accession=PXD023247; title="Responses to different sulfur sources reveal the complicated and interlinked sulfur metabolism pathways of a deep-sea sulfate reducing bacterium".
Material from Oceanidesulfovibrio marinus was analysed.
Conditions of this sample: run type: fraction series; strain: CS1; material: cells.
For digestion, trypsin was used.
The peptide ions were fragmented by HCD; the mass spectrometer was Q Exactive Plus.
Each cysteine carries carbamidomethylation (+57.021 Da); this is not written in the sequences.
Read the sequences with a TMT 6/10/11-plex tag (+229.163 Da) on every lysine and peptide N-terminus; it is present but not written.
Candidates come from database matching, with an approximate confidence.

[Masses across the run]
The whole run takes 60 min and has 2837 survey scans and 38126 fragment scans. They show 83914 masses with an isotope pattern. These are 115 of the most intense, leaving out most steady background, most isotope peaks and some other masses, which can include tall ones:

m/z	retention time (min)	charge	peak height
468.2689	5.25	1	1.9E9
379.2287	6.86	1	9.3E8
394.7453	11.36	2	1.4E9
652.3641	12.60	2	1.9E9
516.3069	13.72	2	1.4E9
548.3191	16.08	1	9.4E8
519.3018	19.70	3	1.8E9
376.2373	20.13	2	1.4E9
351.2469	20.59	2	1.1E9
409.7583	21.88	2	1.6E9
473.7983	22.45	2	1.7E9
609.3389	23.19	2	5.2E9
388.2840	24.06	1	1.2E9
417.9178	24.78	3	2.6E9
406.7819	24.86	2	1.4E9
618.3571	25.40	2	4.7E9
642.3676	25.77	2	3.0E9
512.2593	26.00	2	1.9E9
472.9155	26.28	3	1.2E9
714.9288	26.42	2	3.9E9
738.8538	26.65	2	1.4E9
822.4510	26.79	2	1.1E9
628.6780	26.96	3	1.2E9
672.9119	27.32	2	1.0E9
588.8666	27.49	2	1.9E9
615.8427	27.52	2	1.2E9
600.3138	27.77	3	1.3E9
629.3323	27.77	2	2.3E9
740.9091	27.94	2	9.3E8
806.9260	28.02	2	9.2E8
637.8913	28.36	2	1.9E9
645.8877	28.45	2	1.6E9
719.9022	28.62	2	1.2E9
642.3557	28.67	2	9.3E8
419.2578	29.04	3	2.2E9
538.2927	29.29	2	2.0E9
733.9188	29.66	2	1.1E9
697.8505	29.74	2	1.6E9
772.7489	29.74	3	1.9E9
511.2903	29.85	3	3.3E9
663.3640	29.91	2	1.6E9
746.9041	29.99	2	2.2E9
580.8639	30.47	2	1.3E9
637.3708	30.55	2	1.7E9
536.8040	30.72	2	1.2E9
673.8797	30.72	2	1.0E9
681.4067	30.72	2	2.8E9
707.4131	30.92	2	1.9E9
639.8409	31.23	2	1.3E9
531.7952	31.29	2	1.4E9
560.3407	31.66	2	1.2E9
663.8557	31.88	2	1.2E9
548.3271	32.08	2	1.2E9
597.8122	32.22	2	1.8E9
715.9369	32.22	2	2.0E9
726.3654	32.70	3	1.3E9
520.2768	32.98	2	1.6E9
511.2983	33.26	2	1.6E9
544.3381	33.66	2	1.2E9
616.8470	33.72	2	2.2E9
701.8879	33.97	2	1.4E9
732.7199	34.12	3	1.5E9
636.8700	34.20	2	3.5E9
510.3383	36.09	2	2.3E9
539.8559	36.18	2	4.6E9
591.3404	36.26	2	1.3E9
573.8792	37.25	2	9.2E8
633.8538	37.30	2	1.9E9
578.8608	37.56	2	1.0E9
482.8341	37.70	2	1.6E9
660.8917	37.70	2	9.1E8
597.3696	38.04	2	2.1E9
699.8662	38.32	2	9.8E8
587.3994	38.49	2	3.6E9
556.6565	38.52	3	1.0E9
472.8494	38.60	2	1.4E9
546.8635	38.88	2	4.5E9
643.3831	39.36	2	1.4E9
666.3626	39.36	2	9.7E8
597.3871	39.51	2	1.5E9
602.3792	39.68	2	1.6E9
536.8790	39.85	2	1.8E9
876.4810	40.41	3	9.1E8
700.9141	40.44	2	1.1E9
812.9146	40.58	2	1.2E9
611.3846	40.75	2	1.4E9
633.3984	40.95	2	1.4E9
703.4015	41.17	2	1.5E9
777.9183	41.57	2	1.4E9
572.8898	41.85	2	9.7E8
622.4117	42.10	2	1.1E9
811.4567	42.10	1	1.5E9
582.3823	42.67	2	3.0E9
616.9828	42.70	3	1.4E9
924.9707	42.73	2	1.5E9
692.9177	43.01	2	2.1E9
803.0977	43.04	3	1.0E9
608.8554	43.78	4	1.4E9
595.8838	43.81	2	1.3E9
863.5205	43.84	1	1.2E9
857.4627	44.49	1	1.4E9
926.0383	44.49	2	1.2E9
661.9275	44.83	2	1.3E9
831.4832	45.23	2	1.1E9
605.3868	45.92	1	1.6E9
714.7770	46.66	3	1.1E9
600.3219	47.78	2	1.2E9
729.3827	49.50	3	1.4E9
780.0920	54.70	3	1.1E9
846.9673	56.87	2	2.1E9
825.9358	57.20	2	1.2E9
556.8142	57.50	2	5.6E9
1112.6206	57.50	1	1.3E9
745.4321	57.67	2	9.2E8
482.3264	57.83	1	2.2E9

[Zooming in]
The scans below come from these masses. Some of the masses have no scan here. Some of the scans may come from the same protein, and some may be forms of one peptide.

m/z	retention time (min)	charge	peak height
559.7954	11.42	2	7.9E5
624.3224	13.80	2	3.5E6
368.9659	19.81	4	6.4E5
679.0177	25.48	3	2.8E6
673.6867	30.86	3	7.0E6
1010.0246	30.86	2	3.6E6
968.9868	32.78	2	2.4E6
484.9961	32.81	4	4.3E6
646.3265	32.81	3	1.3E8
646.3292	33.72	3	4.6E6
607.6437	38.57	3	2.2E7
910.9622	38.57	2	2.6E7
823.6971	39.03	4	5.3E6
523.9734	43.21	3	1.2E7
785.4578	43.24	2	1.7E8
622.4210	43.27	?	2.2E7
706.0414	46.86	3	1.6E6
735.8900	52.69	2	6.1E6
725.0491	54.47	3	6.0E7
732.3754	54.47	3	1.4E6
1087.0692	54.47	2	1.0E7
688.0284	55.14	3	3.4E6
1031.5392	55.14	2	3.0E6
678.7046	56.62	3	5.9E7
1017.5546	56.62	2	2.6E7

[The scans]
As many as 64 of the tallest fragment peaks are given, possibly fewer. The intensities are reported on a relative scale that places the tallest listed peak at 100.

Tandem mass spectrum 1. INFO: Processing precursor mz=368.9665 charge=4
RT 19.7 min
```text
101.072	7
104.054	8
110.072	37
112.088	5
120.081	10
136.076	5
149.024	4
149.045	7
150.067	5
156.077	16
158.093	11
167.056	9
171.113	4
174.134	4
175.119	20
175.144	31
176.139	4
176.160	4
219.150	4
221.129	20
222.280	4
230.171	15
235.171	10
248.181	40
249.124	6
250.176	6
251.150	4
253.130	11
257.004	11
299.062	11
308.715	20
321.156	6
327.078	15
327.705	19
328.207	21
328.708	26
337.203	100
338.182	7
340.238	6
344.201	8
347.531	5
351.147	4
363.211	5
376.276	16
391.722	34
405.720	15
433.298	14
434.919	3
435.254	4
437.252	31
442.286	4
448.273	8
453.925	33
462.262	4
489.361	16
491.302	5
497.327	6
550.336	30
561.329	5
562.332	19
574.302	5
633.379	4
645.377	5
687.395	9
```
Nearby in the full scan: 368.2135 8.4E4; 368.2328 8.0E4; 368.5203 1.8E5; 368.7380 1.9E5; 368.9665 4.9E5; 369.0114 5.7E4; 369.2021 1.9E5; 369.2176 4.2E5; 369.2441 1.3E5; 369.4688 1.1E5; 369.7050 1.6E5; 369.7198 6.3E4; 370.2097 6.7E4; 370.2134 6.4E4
Putative peptide: LGAESVHIVYR
Confidence: near certain
Next best: n/a
Source protein: NADPH-dependent glutamate synthase (gltA, A0ABX6NG49)
Matched peaks: 110.072 (immonium H); 112.088 (immonium R-NH3); 136.076 (immonium Y); 158.093 (y1-NH3); 175.119 (y1); 230.171 (tag ion); 321.156 (y2-NH3); 338.182 (y2); 344.201 (y5++); 437.252 (y3); 462.262 (b7++); 550.336 (y4); 687.395 (b5)

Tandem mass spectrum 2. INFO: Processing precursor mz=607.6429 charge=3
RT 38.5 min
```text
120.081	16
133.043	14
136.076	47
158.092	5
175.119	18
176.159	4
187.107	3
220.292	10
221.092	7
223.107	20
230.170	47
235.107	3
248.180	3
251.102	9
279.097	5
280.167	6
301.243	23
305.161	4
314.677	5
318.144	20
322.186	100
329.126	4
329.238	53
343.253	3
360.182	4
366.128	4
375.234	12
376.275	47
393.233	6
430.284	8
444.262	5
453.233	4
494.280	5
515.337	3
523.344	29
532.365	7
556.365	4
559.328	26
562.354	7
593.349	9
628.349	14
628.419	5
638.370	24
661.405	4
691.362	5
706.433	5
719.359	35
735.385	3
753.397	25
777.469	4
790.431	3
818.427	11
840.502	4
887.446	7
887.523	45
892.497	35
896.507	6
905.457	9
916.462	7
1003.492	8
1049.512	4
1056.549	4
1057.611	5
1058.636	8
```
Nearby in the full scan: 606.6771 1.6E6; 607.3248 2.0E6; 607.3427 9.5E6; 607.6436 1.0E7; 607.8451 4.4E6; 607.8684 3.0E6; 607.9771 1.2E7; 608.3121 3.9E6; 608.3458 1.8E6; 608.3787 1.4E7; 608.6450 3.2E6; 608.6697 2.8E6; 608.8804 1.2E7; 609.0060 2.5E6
Putative peptide: SLECVSYDDFK
Confidence: near certain
Next best: n/a
Source protein: NADPH-dependent glutamate synthase (gltA, A0ABX6NG49)
Matched peaks: 120.081 (immonium F); 133.043 (immonium C(cam)); 136.076 (immonium Y); 230.170 (tag ion); 366.128 (internal SYD); 376.275 (y1); 430.284 (b2); 523.344 (y2); 559.328 (b3); 638.370 (y3); 691.362 (a4); 719.359 (b4); 735.385 (y4-H2O); 753.397 (y4); 790.431 (a5); 818.427 (b5); 887.446 (b6-H2O); 905.457 (b6); 916.462 (y5); 1003.492 (y6)
Probably co-isolated: YTVIADFR (2+, m/z 607.34): 175.119 (y1); 322.186 (y2); 494.280 (b2); 593.349 (b3); 706.433 (b4); 777.469 (b5); 892.497 (b6)

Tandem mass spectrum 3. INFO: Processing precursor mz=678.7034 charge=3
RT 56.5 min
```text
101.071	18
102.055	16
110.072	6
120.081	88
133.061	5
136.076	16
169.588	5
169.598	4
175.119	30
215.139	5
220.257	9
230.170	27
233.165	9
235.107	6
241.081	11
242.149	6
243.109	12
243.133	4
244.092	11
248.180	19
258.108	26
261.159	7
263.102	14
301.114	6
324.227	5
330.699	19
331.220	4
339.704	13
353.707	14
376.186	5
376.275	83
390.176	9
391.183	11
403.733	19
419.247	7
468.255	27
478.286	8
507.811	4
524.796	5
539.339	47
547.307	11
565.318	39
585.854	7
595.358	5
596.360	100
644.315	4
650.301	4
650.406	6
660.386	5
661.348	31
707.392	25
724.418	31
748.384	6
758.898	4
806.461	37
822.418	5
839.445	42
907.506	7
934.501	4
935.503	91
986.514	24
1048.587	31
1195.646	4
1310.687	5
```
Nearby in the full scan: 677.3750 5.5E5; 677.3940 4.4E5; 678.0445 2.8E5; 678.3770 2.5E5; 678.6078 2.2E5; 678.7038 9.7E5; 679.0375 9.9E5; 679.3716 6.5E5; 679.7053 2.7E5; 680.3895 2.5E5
Putative peptide: TFSLQELFDQGYK
Confidence: near certain
Next best: n/a
Source protein: NADPH-dependent glutamate synthase (gltA, A0ABX6NG49)
Matched peaks: 101.071 (immonium Q); 102.055 (immonium E); 120.081 (immonium F); 136.076 (immonium Y); 215.139 (internal EL-CO); 230.170 (tag ion); 233.165 (internal LF-CO); 235.107 (internal FS); 242.149 (internal LQ); 243.133 (internal EL); 244.092 (internal DQ); 258.108 (internal QE); 261.159 (internal LF); 263.102 (internal FD); 301.114 (internal DQG); 331.220 (b1); 376.186 (internal LFD); 376.275 (y1); 478.286 (b2); 539.339 (y2); 547.307 (b3-H2O); 565.318 (b3); 596.360 (y3); 660.386 (b4-H2O); 707.392 (y4-NH3); 724.418 (y4); 806.461 (b5); 822.418 (y5-NH3); 839.445 (y5); 907.506 (a6); 935.503 (b6); 986.514 (y6); 1048.587 (b7); 1195.646 (b8); 1310.687 (b9)

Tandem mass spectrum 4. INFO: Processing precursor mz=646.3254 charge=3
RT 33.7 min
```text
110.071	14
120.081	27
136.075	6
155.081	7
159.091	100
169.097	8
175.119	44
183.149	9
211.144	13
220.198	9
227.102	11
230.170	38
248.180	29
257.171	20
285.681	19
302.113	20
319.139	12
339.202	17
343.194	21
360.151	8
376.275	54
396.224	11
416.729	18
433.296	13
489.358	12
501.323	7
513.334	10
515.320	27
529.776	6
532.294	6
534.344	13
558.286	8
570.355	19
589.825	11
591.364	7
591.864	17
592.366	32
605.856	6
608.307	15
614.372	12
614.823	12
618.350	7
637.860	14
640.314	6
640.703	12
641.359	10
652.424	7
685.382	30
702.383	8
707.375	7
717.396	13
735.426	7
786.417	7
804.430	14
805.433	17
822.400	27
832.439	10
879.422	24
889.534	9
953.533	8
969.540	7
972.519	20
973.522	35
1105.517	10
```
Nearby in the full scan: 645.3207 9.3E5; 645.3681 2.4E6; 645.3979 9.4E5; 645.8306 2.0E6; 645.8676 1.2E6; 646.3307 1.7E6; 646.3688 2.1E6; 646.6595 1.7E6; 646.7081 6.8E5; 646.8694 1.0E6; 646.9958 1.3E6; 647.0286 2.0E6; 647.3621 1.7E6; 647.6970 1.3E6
Putative peptide: FACVDGPEFDGHK
Confidence: near certain
Next best: n/a
Source protein: NADPH-dependent glutamate synthase (gltA, A0ABX6NG49)
Matched peaks: 110.071 (immonium H); 120.081 (immonium F); 230.170 (tag ion); 257.171 (y2++); 285.681 (y3++); 343.194 (y4++); 376.275 (y1); 416.729 (y5++); 513.334 (y2); 529.776 (y7++); 558.286 (y8++); 570.355 (y3); 608.307 (b3); 685.382 (y4); 707.375 (b4); 822.400 (b5); 879.422 (b6); 1105.517 (b8)

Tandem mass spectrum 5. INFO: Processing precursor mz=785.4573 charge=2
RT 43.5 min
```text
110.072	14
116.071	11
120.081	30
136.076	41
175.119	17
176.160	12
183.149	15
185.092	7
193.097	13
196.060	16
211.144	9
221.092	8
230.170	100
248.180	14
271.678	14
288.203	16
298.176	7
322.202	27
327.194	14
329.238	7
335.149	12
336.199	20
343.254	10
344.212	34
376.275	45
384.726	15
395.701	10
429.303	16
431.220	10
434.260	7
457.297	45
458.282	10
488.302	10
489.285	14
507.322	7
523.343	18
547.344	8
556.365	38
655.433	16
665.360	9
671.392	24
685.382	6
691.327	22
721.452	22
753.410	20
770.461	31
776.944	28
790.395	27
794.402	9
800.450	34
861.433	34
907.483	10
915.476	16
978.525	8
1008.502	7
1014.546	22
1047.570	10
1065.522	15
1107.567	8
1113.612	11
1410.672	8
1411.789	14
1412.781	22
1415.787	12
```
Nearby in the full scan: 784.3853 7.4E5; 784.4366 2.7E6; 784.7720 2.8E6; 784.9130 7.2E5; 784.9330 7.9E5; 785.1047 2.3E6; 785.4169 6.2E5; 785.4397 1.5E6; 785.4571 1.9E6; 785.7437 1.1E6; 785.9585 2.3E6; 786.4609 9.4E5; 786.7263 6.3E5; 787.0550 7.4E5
Putative peptide: NLVVDNYFK
Confidence: near certain
Next best: n/a
Source protein: Protein HflC (hflC, A0A6P1ZMA4)
Matched peaks: 120.081 (immonium F); 136.076 (immonium Y); 230.170 (tag ion); 344.212 (b1); 376.275 (y1); 429.303 (a2); 457.297 (b2); 523.343 (y2); 556.365 (b3); 655.433 (b4); 770.461 (b5); 776.944 (precursor-NH3++); 800.450 (y4); 915.476 (y5); 1014.546 (y6); 1047.570 (b7); 1113.612 (y7)

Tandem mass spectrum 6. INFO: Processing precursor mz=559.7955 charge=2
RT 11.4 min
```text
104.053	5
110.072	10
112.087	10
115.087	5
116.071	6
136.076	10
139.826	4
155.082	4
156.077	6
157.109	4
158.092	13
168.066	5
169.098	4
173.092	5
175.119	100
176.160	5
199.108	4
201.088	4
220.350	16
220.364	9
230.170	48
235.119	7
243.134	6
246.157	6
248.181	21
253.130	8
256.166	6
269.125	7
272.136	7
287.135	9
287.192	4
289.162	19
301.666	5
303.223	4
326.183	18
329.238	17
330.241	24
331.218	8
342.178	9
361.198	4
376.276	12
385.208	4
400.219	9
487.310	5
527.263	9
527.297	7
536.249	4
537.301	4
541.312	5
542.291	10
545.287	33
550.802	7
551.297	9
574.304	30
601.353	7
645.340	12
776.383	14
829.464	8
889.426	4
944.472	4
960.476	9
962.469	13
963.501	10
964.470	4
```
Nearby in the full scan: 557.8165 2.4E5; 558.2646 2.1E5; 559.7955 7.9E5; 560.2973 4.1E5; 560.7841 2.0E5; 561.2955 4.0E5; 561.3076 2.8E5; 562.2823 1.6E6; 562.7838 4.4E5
Putative peptide: TQDAMPAR
Confidence: near certain
Next best: n/a
Source protein: NADPH-dependent glutamate synthase (gltA, A0ABX6NG49)
Matched peaks: 104.053 (immonium M); 112.087 (immonium R-NH3); 157.109 (y1-H2O); 158.092 (y1-NH3); 175.119 (y1); 230.170 (tag ion); 246.157 (y2); 303.223 (a1); 326.183 (y3-NH3); 331.218 (b1); 545.287 (y5); 574.304 (b3); 645.340 (b4); 776.383 (b5); 944.472 (b7)

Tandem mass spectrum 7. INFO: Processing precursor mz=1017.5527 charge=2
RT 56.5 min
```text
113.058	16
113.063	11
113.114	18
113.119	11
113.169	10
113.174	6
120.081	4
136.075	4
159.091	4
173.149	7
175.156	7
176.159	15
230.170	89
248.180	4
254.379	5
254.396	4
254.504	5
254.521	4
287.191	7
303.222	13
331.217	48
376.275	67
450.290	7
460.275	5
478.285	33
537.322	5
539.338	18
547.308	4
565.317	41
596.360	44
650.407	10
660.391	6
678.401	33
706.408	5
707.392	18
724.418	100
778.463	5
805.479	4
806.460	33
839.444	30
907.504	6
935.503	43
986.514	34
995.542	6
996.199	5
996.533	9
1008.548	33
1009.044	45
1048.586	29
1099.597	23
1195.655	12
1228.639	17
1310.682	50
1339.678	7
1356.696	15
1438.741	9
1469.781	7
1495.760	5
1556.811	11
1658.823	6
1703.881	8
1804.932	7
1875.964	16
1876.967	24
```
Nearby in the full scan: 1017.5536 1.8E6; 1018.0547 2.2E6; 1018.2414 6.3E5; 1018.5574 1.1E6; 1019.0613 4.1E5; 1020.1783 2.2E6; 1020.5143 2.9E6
Same neutral mass as scan 3, at another charge and at about the same time. Shared peaks include scan 3's b8, b9, y1, y2, y3, y4, y5 and y6.
Putative peptide: TFSLQELFDQGYK
Confidence: near certain
Next best: n/a
Source protein: NADPH-dependent glutamate synthase (gltA, A0ABX6NG49)
Matched peaks: 120.081 (immonium F); 136.075 (immonium Y); 230.170 (tag ion); 303.222 (a1); 331.217 (b1); 376.275 (y1); 450.290 (a2); 460.275 (b2-H2O); 478.285 (b2); 537.322 (a3); 539.338 (y2); 547.308 (b3-H2O); 565.317 (b3); 596.360 (y3); 650.407 (a4); 660.391 (b4-H2O); 678.401 (b4); 706.408 (y4-H2O); 707.392 (y4-NH3); 724.418 (y4); 778.463 (a5); 806.460 (b5); 839.444 (y5); 907.504 (a6); 935.503 (b6); 986.514 (y6); 1008.548 (precursor-H2O++); 1009.044 (precursor-NH3++); 1048.586 (b7); 1099.597 (y7); 1195.655 (b8); 1228.639 (y8); 1310.682 (b9); 1339.678 (y9-NH3); 1356.696 (y9); 1438.741 (b10); 1469.781 (y10); 1495.760 (b11); 1556.811 (y11); 1658.823 (b12); 1703.881 (y12)

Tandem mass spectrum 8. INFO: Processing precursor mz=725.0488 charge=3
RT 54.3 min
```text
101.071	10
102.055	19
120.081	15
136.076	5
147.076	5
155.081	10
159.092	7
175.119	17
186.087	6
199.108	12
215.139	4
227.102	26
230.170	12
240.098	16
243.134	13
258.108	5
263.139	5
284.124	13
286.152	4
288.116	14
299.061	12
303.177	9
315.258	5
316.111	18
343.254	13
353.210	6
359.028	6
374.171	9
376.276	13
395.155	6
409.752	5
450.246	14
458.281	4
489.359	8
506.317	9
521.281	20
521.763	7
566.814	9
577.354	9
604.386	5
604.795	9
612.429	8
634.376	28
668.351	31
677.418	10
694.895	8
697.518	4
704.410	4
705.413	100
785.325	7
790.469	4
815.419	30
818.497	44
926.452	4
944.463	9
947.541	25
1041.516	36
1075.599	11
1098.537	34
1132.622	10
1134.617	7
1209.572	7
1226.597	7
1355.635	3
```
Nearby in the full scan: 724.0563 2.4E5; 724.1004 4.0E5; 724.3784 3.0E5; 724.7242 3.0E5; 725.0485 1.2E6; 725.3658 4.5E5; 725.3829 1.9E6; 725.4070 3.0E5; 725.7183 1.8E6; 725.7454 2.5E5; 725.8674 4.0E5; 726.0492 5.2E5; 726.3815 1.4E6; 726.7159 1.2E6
Putative peptide: IYAGALEQGPEFFAFQR
Confidence: near certain
Next best: n/a
Source protein: Protein HflC (hflC, A0A6P1ZMA4)
Matched peaks: 101.071 (immonium Q); 102.055 (immonium E); 120.081 (immonium F); 136.076 (immonium Y); 155.081 (internal GP); 175.119 (y1); 186.087 (internal QG); 199.108 (internal PE-CO); 215.139 (internal LE-CO); 227.102 (internal PE); 230.170 (tag ion); 240.098 (internal EQ-H2O); 243.134 (internal LE); 258.108 (internal EQ); 284.124 (internal GPE); 286.152 (y2-NH3); 303.177 (y2); 315.258 (a1); 343.254 (b1); 374.171 (internal PEF); 450.246 (y3); 506.317 (b2); 521.281 (y4); 577.354 (b3); 604.795 (y10-H2O++); 634.376 (b4); 668.351 (y5); 677.418 (a5); 705.413 (b5); 815.419 (y6); 818.497 (b6); 926.452 (y7-H2O); 944.463 (y7); 947.541 (b7); 1041.516 (y8); 1075.599 (b8); 1098.537 (y9); 1132.622 (b9); 1209.572 (y10-NH3); 1226.597 (y10); 1355.635 (y11)

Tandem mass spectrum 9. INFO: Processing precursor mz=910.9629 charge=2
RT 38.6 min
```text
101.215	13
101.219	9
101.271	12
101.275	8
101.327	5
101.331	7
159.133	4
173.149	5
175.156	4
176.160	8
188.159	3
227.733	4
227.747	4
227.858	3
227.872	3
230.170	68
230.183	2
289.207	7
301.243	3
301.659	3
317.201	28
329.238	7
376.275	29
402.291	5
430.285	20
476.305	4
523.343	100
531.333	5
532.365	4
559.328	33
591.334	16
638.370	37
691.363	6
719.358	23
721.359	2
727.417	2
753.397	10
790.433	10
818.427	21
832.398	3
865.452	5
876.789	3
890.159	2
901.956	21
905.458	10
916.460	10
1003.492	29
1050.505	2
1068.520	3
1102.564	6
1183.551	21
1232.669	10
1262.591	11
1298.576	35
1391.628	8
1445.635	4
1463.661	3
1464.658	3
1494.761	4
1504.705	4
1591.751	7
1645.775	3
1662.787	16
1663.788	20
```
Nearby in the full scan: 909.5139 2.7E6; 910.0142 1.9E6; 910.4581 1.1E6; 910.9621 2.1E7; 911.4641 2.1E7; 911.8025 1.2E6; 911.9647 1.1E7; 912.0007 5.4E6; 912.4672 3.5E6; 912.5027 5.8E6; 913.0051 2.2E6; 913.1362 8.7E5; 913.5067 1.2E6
Same neutral mass as scan 2, in a different charge state and at about the same time. Recurring here: that scan's b5, b6, y1, y2, y3, y4, y5 and y6.
Putative peptide: SLECVSYDDFK
Confidence: near certain
Next best: n/a
Source protein: NADPH-dependent glutamate synthase (gltA, A0ABX6NG49)
Matched peaks: 230.170 (tag ion); 289.207 (a1); 317.201 (b1); 376.275 (y1); 402.291 (a2); 430.285 (b2); 523.343 (y2); 531.333 (a3); 559.328 (b3); 638.370 (y3); 691.363 (a4); 719.358 (b4); 753.397 (y4); 790.433 (a5); 818.427 (b5); 901.956 (precursor-H2O++); 905.458 (b6); 916.460 (y5); 1003.492 (y6); 1050.505 (b7-H2O); 1068.520 (b7); 1102.564 (y7); 1183.551 (b8); 1262.591 (y8); 1298.576 (b9); 1391.628 (y9); 1445.635 (b10); 1504.705 (y10)

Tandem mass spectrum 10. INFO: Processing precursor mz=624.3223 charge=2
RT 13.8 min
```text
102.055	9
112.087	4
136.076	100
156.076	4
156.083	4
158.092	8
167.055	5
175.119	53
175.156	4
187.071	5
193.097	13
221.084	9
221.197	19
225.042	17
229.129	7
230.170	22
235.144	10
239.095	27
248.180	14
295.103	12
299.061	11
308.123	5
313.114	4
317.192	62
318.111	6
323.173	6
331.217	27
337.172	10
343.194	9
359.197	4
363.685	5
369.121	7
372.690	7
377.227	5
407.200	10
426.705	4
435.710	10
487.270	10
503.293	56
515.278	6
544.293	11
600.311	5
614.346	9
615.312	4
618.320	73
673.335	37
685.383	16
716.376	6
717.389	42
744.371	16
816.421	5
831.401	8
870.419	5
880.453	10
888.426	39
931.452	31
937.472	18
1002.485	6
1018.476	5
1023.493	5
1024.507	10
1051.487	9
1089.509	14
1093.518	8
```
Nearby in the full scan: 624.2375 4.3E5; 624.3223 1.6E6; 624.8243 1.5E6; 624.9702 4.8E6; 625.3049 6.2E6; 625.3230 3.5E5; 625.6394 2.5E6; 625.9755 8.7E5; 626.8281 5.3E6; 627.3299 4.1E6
Putative peptide: GGGNVAMDAAR
Confidence: near certain
Next best: n/a
Source protein: NADPH-dependent glutamate synthase (gltA, A0ABX6NG49)
Matched peaks: 112.087 (immonium R-NH3); 158.092 (y1-NH3); 175.119 (y1); 229.129 (y2-NH3); 230.170 (tag ion); 317.192 (y3); 318.111 (internal AMD); 515.278 (b4); 614.346 (b5); 615.312 (precursor-H2O++); 685.383 (b6); 816.421 (b7); 931.452 (b8); 1002.485 (b9)

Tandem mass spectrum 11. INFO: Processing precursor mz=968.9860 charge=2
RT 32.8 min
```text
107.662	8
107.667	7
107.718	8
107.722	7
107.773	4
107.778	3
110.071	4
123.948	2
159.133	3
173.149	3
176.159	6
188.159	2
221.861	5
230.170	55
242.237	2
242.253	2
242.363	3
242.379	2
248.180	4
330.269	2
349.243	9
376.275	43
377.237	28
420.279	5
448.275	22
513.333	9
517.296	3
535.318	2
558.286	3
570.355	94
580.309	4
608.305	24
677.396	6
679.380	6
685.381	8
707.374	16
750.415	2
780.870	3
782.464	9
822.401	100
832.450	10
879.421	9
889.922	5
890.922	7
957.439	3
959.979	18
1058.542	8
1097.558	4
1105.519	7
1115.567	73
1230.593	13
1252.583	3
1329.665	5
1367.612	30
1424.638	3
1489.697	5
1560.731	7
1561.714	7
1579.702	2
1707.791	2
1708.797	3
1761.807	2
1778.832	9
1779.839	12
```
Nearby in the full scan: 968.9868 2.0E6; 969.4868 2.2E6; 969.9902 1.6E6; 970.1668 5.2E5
The same neutral mass as scan 4, in a different charge state. Recurring here: scan 4's b5, b6, b8, y1, y2, y3, y4 and y8++.
Putative peptide: FACVDGPEFDGHK
Confidence: near certain
Next best: n/a
Source protein: NADPH-dependent glutamate synthase (gltA, A0ABX6NG49)
Matched peaks: 110.071 (immonium H); 230.170 (tag ion); 349.243 (a1); 376.275 (y1); 377.237 (b1); 420.279 (a2); 448.275 (b2); 513.333 (y2); 558.286 (y8++); 570.355 (y3); 580.309 (a3); 608.305 (b3); 679.380 (a4); 685.381 (y4); 707.374 (b4); 780.870 (y12++); 822.401 (b5); 832.450 (y5); 879.421 (b6); 959.979 (precursor-H2O++); 1058.542 (y7); 1097.558 (y8-H2O); 1105.519 (b8); 1115.567 (y8); 1230.593 (y9); 1252.583 (b9); 1329.665 (y10); 1367.612 (b10); 1424.638 (b11); 1489.697 (y11); 1560.731 (y12)

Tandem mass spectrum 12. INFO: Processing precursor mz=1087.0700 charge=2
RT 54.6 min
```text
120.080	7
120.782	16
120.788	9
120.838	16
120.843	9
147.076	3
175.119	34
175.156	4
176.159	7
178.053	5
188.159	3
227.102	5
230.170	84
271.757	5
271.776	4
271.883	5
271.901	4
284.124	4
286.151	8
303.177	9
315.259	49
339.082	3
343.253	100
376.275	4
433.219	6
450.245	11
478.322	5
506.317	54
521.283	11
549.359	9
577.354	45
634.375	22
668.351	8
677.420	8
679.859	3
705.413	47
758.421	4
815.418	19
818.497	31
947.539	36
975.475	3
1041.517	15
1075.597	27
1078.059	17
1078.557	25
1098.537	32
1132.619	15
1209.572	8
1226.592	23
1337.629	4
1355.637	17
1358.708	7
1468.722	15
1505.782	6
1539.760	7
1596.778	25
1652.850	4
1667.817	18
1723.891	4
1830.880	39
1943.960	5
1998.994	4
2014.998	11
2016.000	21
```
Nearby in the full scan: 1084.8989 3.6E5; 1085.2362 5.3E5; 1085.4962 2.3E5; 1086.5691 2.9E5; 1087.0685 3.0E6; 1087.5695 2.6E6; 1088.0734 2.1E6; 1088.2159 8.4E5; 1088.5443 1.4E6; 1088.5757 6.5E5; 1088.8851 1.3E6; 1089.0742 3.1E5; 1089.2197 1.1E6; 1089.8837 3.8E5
Same neutral mass as scan 8, at another charge and at about the same time. Shared peaks include scan 8's y3, y4, y5, y6, y8, y9, y10 and y11.
Putative peptide: IYAGALEQGPEFFAFQR
Confidence: near certain
Next best: n/a
Source protein: Protein HflC (hflC, A0A6P1ZMA4)
Matched peaks: 120.080 (immonium F); 175.119 (y1); 227.102 (internal PE); 230.170 (tag ion); 284.124 (internal GPE); 286.151 (y2-NH3); 303.177 (y2); 315.259 (a1); 343.253 (b1); 433.219 (y3-NH3); 450.245 (y3); 478.322 (a2); 506.317 (b2); 521.283 (y4); 549.359 (a3); 577.354 (b3); 634.375 (b4); 668.351 (y5); 677.420 (a5); 705.413 (b5); 815.418 (y6); 818.497 (b6); 947.539 (b7); 1041.517 (y8); 1075.597 (b8); 1078.059 (precursor-H2O++); 1078.557 (precursor-NH3++); 1098.537 (y9); 1132.619 (b9); 1209.572 (y10-NH3); 1226.592 (y10); 1337.629 (y11-H2O); 1355.637 (y11); 1358.708 (b11); 1468.722 (y12); 1505.782 (b12); 1539.760 (y13); 1596.778 (y14); 1652.850 (b13); 1667.817 (y15); 1723.891 (b14); 1830.880 (y16)

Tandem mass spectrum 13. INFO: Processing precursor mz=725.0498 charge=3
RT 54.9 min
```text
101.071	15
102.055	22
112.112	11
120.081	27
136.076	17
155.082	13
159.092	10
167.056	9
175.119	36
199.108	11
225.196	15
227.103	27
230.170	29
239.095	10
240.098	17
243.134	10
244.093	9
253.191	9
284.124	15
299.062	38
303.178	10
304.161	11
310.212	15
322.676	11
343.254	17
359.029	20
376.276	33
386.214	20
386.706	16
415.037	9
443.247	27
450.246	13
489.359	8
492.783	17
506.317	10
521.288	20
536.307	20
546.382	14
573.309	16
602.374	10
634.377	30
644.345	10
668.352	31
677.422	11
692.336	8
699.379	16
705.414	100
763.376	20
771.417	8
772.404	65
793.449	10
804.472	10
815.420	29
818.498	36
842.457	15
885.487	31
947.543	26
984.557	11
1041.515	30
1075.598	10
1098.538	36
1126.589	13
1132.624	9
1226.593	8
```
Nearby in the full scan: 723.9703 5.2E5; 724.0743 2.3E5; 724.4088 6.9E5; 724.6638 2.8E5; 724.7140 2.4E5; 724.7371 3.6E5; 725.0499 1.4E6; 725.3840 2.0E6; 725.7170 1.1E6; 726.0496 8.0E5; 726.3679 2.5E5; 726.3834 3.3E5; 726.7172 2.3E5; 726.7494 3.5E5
Same neutral mass as scan 12, at another charge and at about the same time. The peaks in common include scan 12's y2, y3, y4, y5, y6, y8, y9 and y10.
Putative peptide: IYAGALEQGPEFFAFQR
Confidence: near certain
Next best: n/a
Source protein: Protein HflC (hflC, A0A6P1ZMA4)
Matched peaks: 101.071 (immonium Q); 102.055 (immonium E); 120.081 (immonium F); 136.076 (immonium Y); 175.119 (y1); 230.170 (tag ion); 284.124 (internal GPE); 303.178 (y2); 343.254 (b1); 450.246 (y3); 506.317 (b2); 521.288 (y4); 634.377 (b4); 668.352 (y5); 677.422 (a5); 705.414 (b5); 815.420 (y6); 818.498 (b6); 947.543 (b7); 1041.515 (y8); 1075.598 (b8); 1098.538 (y9); 1132.624 (b9); 1226.593 (y10)

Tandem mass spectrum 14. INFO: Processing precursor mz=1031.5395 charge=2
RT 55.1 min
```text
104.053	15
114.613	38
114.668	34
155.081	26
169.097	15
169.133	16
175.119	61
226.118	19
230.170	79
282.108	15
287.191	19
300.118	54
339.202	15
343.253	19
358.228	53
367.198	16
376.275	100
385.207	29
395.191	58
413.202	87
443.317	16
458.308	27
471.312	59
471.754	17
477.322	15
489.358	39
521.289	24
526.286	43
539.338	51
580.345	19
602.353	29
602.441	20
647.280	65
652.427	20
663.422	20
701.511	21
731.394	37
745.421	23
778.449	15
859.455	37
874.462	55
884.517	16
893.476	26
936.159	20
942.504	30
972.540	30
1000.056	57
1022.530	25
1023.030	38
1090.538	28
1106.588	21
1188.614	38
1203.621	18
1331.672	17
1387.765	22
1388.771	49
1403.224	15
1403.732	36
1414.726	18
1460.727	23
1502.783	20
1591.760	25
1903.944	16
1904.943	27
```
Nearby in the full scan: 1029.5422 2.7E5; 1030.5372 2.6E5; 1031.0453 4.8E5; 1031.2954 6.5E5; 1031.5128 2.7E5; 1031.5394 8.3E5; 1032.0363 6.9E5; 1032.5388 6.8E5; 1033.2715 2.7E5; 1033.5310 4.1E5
Putative peptide: GAIMEQITDEASELVAR
Confidence: near certain
Next best: n/a
Source protein: Protein HflC (hflC, A0A6P1ZMA4)
Matched peaks: 104.053 (immonium M); 175.119 (y1); 230.170 (tag ion); 287.191 (b1); 358.228 (b2); 443.317 (a3); 458.308 (y4); 471.312 (b3); 602.353 (b4); 731.394 (b5); 745.421 (y7); 859.455 (b6); 874.462 (y8); 972.540 (b7); 1022.530 (precursor-H2O++); 1023.030 (precursor-NH3++); 1090.538 (y10); 1188.614 (b9); 1203.621 (y11); 1331.672 (y12); 1460.727 (y13); 1591.760 (y14)

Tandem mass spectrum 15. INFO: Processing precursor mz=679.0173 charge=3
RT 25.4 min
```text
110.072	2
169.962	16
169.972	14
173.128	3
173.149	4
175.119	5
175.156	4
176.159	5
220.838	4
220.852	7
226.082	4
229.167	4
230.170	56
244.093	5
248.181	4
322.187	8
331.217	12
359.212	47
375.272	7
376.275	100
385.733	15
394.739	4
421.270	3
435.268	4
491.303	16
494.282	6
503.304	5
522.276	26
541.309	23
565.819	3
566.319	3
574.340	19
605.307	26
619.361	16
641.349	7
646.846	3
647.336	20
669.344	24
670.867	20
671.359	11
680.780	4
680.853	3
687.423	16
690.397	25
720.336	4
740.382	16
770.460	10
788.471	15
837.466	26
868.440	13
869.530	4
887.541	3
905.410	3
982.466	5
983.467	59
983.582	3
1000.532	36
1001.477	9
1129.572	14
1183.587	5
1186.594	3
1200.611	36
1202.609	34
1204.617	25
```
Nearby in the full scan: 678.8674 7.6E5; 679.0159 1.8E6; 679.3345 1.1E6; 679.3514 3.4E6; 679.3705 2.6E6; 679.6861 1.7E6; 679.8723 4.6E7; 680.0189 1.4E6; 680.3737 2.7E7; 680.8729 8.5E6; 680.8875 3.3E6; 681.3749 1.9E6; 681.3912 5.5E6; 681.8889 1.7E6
Putative peptide: TTAALTVNENADPSVM(ox)R
Confidence: very likely
Next best: n/a
Source protein: YjbQ family protein (DQK91_13945, A0A6P1ZEQ6)
Matched peaks: 175.119 (y1); 230.170 (tag ion); 331.217 (b1); 503.304 (b3); 541.309 (y5-CH4SO); 574.340 (b4); 605.307 (y5); 687.423 (b5); 720.336 (y6); 770.460 (b6-H2O); 788.471 (b6); 869.530 (b7-H2O); 887.541 (b7); 905.410 (y8); 983.582 (b8-H2O)

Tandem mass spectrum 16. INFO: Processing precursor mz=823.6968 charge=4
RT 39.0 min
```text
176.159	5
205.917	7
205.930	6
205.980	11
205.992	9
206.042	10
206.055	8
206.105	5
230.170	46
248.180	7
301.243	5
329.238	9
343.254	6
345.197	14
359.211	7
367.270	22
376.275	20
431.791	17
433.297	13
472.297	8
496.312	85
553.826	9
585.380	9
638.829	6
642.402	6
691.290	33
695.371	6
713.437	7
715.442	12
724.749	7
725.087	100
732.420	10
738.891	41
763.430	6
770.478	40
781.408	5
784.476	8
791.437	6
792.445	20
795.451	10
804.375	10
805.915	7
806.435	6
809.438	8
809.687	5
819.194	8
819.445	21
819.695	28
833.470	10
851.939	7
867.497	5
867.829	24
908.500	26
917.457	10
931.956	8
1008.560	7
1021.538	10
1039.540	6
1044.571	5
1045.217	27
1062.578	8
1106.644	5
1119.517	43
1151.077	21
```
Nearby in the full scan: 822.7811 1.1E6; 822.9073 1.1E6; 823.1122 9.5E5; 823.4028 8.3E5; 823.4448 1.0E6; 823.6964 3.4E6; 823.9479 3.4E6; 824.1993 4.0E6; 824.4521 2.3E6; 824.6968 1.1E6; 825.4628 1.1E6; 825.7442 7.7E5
Putative peptide: DACDLISDKPECPLIDEEKK
Confidence: near certain
Next best: n/a
Source protein: NADPH-dependent glutamate synthase (gltA, A0ABX6NG49)
Matched peaks: 230.170 (tag ion); 345.197 (b1); 367.270 (y2++); 376.275 (y1); 431.791 (y3++); 496.312 (y4++); 553.826 (y5++); 691.290 (b4); 715.442 (y8++); 725.087 (y12+++); 738.891 (b9++); 763.430 (y13+++); 792.445 (y14+++); 795.451 (y9++); 804.375 (b5); 819.194 (precursor-H2O++++); 819.445 (precursor-NH3++++); 819.695 (precursor-NH3++++ isotope); 851.939 (b11++); 867.829 (y16+++); 908.500 (y11++); 917.457 (b6); 931.956 (b12++); 1106.644 (y5); 1119.517 (b8); 1151.077 (b16++)

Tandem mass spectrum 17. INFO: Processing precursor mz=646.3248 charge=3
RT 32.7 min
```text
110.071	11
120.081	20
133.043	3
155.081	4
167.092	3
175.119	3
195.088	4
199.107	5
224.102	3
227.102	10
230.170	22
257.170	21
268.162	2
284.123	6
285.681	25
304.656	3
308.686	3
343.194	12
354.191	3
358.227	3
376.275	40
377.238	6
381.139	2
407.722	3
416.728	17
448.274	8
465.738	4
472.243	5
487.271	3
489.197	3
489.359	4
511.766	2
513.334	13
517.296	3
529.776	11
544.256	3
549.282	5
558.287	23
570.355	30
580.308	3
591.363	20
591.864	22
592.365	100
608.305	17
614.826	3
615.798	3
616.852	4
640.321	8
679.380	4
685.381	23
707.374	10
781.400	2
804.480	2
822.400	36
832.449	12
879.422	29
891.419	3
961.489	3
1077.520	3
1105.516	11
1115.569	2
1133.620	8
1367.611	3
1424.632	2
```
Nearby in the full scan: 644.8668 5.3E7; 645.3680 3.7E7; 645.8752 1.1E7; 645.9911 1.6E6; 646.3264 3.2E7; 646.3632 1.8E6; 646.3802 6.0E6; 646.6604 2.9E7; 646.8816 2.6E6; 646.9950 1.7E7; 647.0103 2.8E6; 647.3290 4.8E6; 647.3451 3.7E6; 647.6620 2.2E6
Same precursor as scan 4. The peaks in common include that scan's y2++, y3, y3++, y4, y4++, y5++, y7++ and y8++.
Putative peptide: FACVDGPEFDGHK
Confidence: near certain
Next best: n/a
Source protein: NADPH-dependent glutamate synthase (gltA, A0ABX6NG49)
Matched peaks: 110.071 (immonium H); 120.081 (immonium F); 133.043 (immonium C(cam)); 155.081 (internal GP); 167.092 (internal GH-CO); 195.088 (internal GH); 199.107 (internal PE-CO); 227.102 (internal PE); 230.170 (tag ion); 257.170 (y2++); 284.123 (internal GPE); 285.681 (y3++); 343.194 (y4++); 376.275 (y1); 377.238 (b1); 407.722 (y5-H2O++); 416.728 (y5++); 448.274 (b2); 472.243 (y6-H2O++); 489.197 (internal PEFD); 513.334 (y2); 529.776 (y7++); 549.282 (y8-H2O++); 558.287 (y8++); 570.355 (y3); 580.308 (a3); 608.305 (b3); 615.798 (y9++); 640.321 (precursor-H2O+++); 679.380 (a4); 685.381 (y4); 707.374 (b4); 822.400 (b5); 832.449 (y5); 879.422 (b6); 961.489 (y6); 1077.520 (a8); 1105.516 (b8); 1115.569 (y8); 1367.611 (b10); 1424.632 (b11)

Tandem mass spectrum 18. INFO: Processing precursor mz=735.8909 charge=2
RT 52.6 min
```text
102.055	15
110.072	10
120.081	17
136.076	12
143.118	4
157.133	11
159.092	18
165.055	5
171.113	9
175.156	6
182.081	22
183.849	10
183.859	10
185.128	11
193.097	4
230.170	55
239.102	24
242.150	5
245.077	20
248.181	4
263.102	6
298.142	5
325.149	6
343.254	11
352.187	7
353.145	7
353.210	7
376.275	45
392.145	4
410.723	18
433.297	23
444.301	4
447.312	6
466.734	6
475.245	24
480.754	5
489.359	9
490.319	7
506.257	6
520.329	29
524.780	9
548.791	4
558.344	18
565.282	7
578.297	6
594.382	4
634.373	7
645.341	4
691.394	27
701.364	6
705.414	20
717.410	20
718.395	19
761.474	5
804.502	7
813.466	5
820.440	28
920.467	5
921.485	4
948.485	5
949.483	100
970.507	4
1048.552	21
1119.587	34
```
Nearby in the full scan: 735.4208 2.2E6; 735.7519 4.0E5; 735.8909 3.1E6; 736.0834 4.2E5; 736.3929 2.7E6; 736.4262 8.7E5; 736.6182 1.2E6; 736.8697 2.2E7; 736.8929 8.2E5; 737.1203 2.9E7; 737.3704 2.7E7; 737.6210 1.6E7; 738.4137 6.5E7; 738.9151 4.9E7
Putative peptide: ITNFDEVALGY
Confidence: near certain
Next best: n/a
Source protein: NADPH-dependent glutamate synthase (gltA, A0ABX6NG49)
Matched peaks: 102.055 (immonium E); 120.081 (immonium F); 136.076 (immonium Y); 182.081 (y1); 230.170 (tag ion); 239.102 (y2); 242.150 (internal ALG); 343.254 (b1); 352.187 (y3); 392.145 (internal FDE); 444.301 (b2); 558.344 (b3); 705.414 (b4); 820.440 (b5); 921.485 (a6); 949.483 (b6); 1048.552 (b7); 1119.587 (b8)

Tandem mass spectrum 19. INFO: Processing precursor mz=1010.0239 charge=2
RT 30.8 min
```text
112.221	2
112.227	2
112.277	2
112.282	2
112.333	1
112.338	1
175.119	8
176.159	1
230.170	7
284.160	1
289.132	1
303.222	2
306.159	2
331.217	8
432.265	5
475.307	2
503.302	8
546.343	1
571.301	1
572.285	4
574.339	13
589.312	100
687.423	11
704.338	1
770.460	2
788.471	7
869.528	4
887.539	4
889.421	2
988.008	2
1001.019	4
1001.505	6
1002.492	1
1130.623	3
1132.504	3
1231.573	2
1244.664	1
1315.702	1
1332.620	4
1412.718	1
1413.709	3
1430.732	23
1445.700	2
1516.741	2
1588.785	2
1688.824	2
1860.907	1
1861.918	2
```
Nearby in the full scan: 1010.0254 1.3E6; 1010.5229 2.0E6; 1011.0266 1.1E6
Compared with scan 15, the neutral mass is about 16.00 Da lighter. Recurring here: scan 15's b1, b3, b4, b5, b6, b7 and y1. Shifted by that mass: scan 15's y5 to 589.312, y6 to 704.338, y8 to 889.421.
Putative peptide: TTAALTVNENADPSVMR
Confidence: near certain
Next best: n/a
Source protein: YjbQ family protein (DQK91_13945, A0A6P1ZEQ6)
Matched peaks: 175.119 (y1); 230.170 (tag ion); 284.160 (internal PSV); 289.132 (y2-NH3); 303.222 (a1); 306.159 (y2); 331.217 (b1); 432.265 (b2); 475.307 (a3); 503.302 (b3); 546.343 (a4); 571.301 (y5-H2O); 572.285 (y5-NH3); 574.339 (b4); 589.312 (y5); 687.423 (b5); 704.338 (y6); 770.460 (b6-H2O); 788.471 (b6); 869.528 (b7-H2O); 887.539 (b7); 889.421 (y8); 1001.019 (precursor-H2O++); 1001.505 (precursor-NH3++); 1130.623 (b9); 1132.504 (y10); 1231.573 (y11); 1244.664 (b10); 1315.702 (b11); 1332.620 (y12); 1412.718 (b12-H2O); 1413.709 (b12-NH3); 1430.732 (b12); 1445.700 (y13); 1516.741 (y14); 1688.824 (y16)

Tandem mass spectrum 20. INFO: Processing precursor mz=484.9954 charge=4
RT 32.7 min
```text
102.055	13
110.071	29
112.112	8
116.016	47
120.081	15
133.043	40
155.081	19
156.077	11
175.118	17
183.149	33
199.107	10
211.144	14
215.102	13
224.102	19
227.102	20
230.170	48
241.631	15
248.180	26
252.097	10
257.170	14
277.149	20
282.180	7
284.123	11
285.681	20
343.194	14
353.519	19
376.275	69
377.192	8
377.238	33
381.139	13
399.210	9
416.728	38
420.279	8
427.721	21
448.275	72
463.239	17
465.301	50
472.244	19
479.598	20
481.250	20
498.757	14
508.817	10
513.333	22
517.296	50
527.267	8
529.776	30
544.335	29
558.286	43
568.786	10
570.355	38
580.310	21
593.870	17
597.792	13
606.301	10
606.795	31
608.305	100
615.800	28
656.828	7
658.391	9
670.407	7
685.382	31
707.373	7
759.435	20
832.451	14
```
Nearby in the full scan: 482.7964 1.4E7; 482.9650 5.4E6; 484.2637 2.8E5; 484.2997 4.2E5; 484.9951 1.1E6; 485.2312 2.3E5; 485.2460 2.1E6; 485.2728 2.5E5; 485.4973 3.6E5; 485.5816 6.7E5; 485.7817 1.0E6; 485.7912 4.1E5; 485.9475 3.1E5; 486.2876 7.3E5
The same neutral mass as scan 17, in a different charge state and at about the same time. Recurring here: scan 17's y3++, y4, y4++, y5, y5++, y7++, y8++ and y9++.
Putative peptide: FACVDGPEFDGHK
Confidence: near certain
Next best: n/a
Source protein: NADPH-dependent glutamate synthase (gltA, A0ABX6NG49)
Matched peaks: 102.055 (immonium E); 110.071 (immonium H); 120.081 (immonium F); 133.043 (immonium C(cam)); 155.081 (internal GP); 199.107 (internal PE-CO); 215.102 (internal VD); 227.102 (internal PE); 230.170 (tag ion); 257.170 (y2++); 284.123 (internal GPE); 285.681 (y3++); 343.194 (y4++); 353.519 (y7+++); 376.275 (y1); 377.238 (b1); 416.728 (y5++); 420.279 (a2); 448.275 (b2); 472.244 (y6-H2O++); 481.250 (y6++); 513.333 (y2); 529.776 (y7++); 558.286 (y8++); 570.355 (y3); 580.310 (a3); 606.795 (y9-H2O++); 608.305 (b3); 615.800 (y9++); 685.382 (y4); 707.373 (b4); 832.451 (y5)

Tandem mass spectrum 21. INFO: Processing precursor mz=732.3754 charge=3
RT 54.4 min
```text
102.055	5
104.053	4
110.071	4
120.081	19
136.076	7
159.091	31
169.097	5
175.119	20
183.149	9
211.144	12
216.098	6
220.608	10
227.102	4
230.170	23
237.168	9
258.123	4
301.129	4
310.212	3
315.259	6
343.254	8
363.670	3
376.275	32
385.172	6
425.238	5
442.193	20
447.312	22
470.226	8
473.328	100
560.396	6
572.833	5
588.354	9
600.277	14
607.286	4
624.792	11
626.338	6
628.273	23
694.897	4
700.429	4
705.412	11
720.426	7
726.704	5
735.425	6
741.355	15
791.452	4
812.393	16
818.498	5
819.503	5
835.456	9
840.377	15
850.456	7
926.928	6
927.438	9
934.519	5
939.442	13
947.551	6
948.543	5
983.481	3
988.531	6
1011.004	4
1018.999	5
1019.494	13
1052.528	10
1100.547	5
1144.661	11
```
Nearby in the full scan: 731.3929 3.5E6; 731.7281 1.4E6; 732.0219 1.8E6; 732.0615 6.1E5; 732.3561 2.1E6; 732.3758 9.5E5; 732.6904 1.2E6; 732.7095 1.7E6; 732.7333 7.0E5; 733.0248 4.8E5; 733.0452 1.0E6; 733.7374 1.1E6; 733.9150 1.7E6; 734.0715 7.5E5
Putative peptide: IYAGALEQGPEFFAFQR with a sodium ion in place of a proton (+21.982 Da); the site is not settled
Confidence: long shot
Next best: n/a
Source protein: Protein HflC (hflC, A0A6P1ZMA4), if the peptide is right
Matched peaks: 102.055 (immonium E); 120.081 (immonium F); 136.076 (immonium Y); 175.119 (y1); 230.170 (tag ion); 315.259 (a1); 343.254 (b1); 624.792 (y10++); 705.412 (b5); 726.704 (precursor-NH3+++); 818.498 (b6); 819.503 (b6 isotope); 926.928 (y16++)

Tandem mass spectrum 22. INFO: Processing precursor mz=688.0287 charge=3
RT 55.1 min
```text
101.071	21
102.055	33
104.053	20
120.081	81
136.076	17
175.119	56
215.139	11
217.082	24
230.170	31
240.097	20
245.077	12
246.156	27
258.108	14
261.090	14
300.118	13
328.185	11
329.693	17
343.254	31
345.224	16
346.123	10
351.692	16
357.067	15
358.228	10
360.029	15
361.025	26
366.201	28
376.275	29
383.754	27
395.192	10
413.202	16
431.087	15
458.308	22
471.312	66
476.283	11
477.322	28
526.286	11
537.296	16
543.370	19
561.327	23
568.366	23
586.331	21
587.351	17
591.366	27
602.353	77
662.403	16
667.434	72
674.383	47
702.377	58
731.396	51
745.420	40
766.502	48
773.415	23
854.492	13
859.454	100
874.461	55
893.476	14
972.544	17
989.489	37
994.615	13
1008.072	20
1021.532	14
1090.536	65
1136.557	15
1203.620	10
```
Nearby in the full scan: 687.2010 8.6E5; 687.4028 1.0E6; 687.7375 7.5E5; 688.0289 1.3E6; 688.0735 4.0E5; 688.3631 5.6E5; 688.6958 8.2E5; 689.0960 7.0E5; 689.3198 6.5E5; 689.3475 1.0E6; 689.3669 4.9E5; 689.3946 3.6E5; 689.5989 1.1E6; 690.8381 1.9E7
The same neutral mass as scan 14, at another charge and at about the same time. The peaks in common include scan 14's b6, b7, y1, y4, y7, y8, y10 and y11.
Putative peptide: GAIMEQITDEASELVAR
Confidence: near certain
Next best: n/a
Source protein: Protein HflC (hflC, A0A6P1ZMA4)
Matched peaks: 101.071 (immonium Q); 102.055 (immonium E); 104.053 (immonium M); 175.119 (y1); 215.139 (internal IT); 217.082 (internal TD); 230.170 (tag ion); 240.097 (internal EQ-H2O); 245.077 (internal DE); 246.156 (y2); 258.108 (internal EQ); 261.090 (internal ME); 345.224 (y3); 346.123 (internal TDE); 358.228 (b2); 458.308 (y4); 471.312 (b3); 587.351 (y5); 602.353 (b4); 674.383 (y6); 731.396 (b5); 745.420 (y7); 859.454 (b6); 874.461 (y8); 972.544 (b7); 989.489 (y9); 1090.536 (y10); 1203.620 (y11)

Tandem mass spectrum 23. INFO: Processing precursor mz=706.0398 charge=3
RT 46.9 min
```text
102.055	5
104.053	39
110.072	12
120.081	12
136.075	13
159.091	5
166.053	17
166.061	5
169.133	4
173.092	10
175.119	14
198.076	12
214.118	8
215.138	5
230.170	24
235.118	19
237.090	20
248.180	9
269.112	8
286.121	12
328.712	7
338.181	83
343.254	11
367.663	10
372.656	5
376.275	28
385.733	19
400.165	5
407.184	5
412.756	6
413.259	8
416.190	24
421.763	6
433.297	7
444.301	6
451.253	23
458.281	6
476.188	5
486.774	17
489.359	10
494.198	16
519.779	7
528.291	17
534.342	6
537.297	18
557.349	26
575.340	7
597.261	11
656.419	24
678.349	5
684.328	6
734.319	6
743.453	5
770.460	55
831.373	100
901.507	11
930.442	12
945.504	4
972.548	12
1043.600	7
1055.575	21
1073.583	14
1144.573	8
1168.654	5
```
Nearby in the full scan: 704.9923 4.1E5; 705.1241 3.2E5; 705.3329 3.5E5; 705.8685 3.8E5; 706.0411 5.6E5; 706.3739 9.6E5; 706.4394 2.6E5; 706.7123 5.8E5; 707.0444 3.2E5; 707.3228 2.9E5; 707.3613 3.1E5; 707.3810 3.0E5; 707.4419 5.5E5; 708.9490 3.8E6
Putative peptide: DIVVNMATLVPHSGDYR
Confidence: near certain
Next best: n/a
Source protein: YjbQ family protein (DQK91_13945, A0A6P1ZEQ6)
Matched peaks: 104.053 (immonium M); 110.072 (immonium H); 136.075 (immonium Y); 173.092 (internal AT); 175.119 (y1); 214.118 (internal VN); 215.138 (internal TL); 230.170 (tag ion); 235.118 (internal PH); 338.181 (y2); 367.663 (y6++); 407.184 (y7-H2O++); 416.190 (y7++); 458.281 (b2); 494.198 (internal PHSGD); 557.349 (b3); 597.261 (y5); 656.419 (b4); 734.319 (y6); 770.460 (b5); 831.373 (y7); 901.507 (b6); 930.442 (y8); 1055.575 (b8-H2O); 1073.583 (b8); 1144.573 (y10); 1168.654 (b9-H2O)

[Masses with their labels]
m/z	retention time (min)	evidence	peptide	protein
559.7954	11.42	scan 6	TQDAMPAR	gltA
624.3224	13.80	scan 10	GGGNVAMDAAR	gltA
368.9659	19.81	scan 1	LGAESVHIVYR	gltA
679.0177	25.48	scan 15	TTAALTVNENADPSVM(ox)R	YjbQ family protein (A0A6P1ZEQ6)
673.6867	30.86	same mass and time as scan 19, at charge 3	TTAALTVNENADPSVMR	YjbQ family protein (A0A6P1ZEQ6)
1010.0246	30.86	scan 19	TTAALTVNENADPSVMR	YjbQ family protein (A0A6P1ZEQ6)
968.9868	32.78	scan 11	FACVDGPEFDGHK	gltA
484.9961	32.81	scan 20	FACVDGPEFDGHK	gltA
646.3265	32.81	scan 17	FACVDGPEFDGHK	gltA
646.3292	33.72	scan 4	FACVDGPEFDGHK	gltA
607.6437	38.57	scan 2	SLECVSYDDFK	gltA
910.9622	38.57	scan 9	SLECVSYDDFK	gltA
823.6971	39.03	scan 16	DACDLISDKPECPLIDEEKK	gltA
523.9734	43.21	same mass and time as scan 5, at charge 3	NLVVDNYFK	hflC
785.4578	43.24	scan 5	NLVVDNYFK	hflC
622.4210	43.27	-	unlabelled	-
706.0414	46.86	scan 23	DIVVNMATLVPHSGDYR	YjbQ family protein (A0A6P1ZEQ6)
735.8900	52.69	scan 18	ITNFDEVALGY	gltA
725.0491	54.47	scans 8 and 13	IYAGALEQGPEFFAFQR	hflC
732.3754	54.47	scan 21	IYAGALEQGPEFFAFQR with a sodium ion in place of a proton (+21.982 Da); the site is not settled (only a guess)	hflC, if the peptide is right
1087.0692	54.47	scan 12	IYAGALEQGPEFFAFQR	hflC
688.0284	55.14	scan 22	GAIMEQITDEASELVAR	hflC
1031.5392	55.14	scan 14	GAIMEQITDEASELVAR	hflC
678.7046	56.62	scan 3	TFSLQELFDQGYK	gltA
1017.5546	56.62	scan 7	TFSLQELFDQGYK	gltA

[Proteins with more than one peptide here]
- Scans 1, 2, 3, 4, 6, 7, 9, 10, 11, 16, 17, 18 and 20: 8 peptides of NADPH-dependent glutamate synthase (gltA, A0ABX6NG49). These scans cover residues 237-249, 264-274, 307-317, 416-435, 510-522, 581-591, 596-606 and 608-615 of its 757 residues.
- Scans 5, 8, 12, 13, 14 and 22: 3 peptides of Protein HflC (hflC, A0A6P1ZMA4). These scans cover residues 82-90, 139-155 and 237-253 of its 281 residues. Scan 21 may belong here too.
- Scans 15, 19 and 23: 2 peptides of YjbQ family protein (DQK91_13945, A0A6P1ZEQ6). These scans cover residues 42-75 of its 132 residues.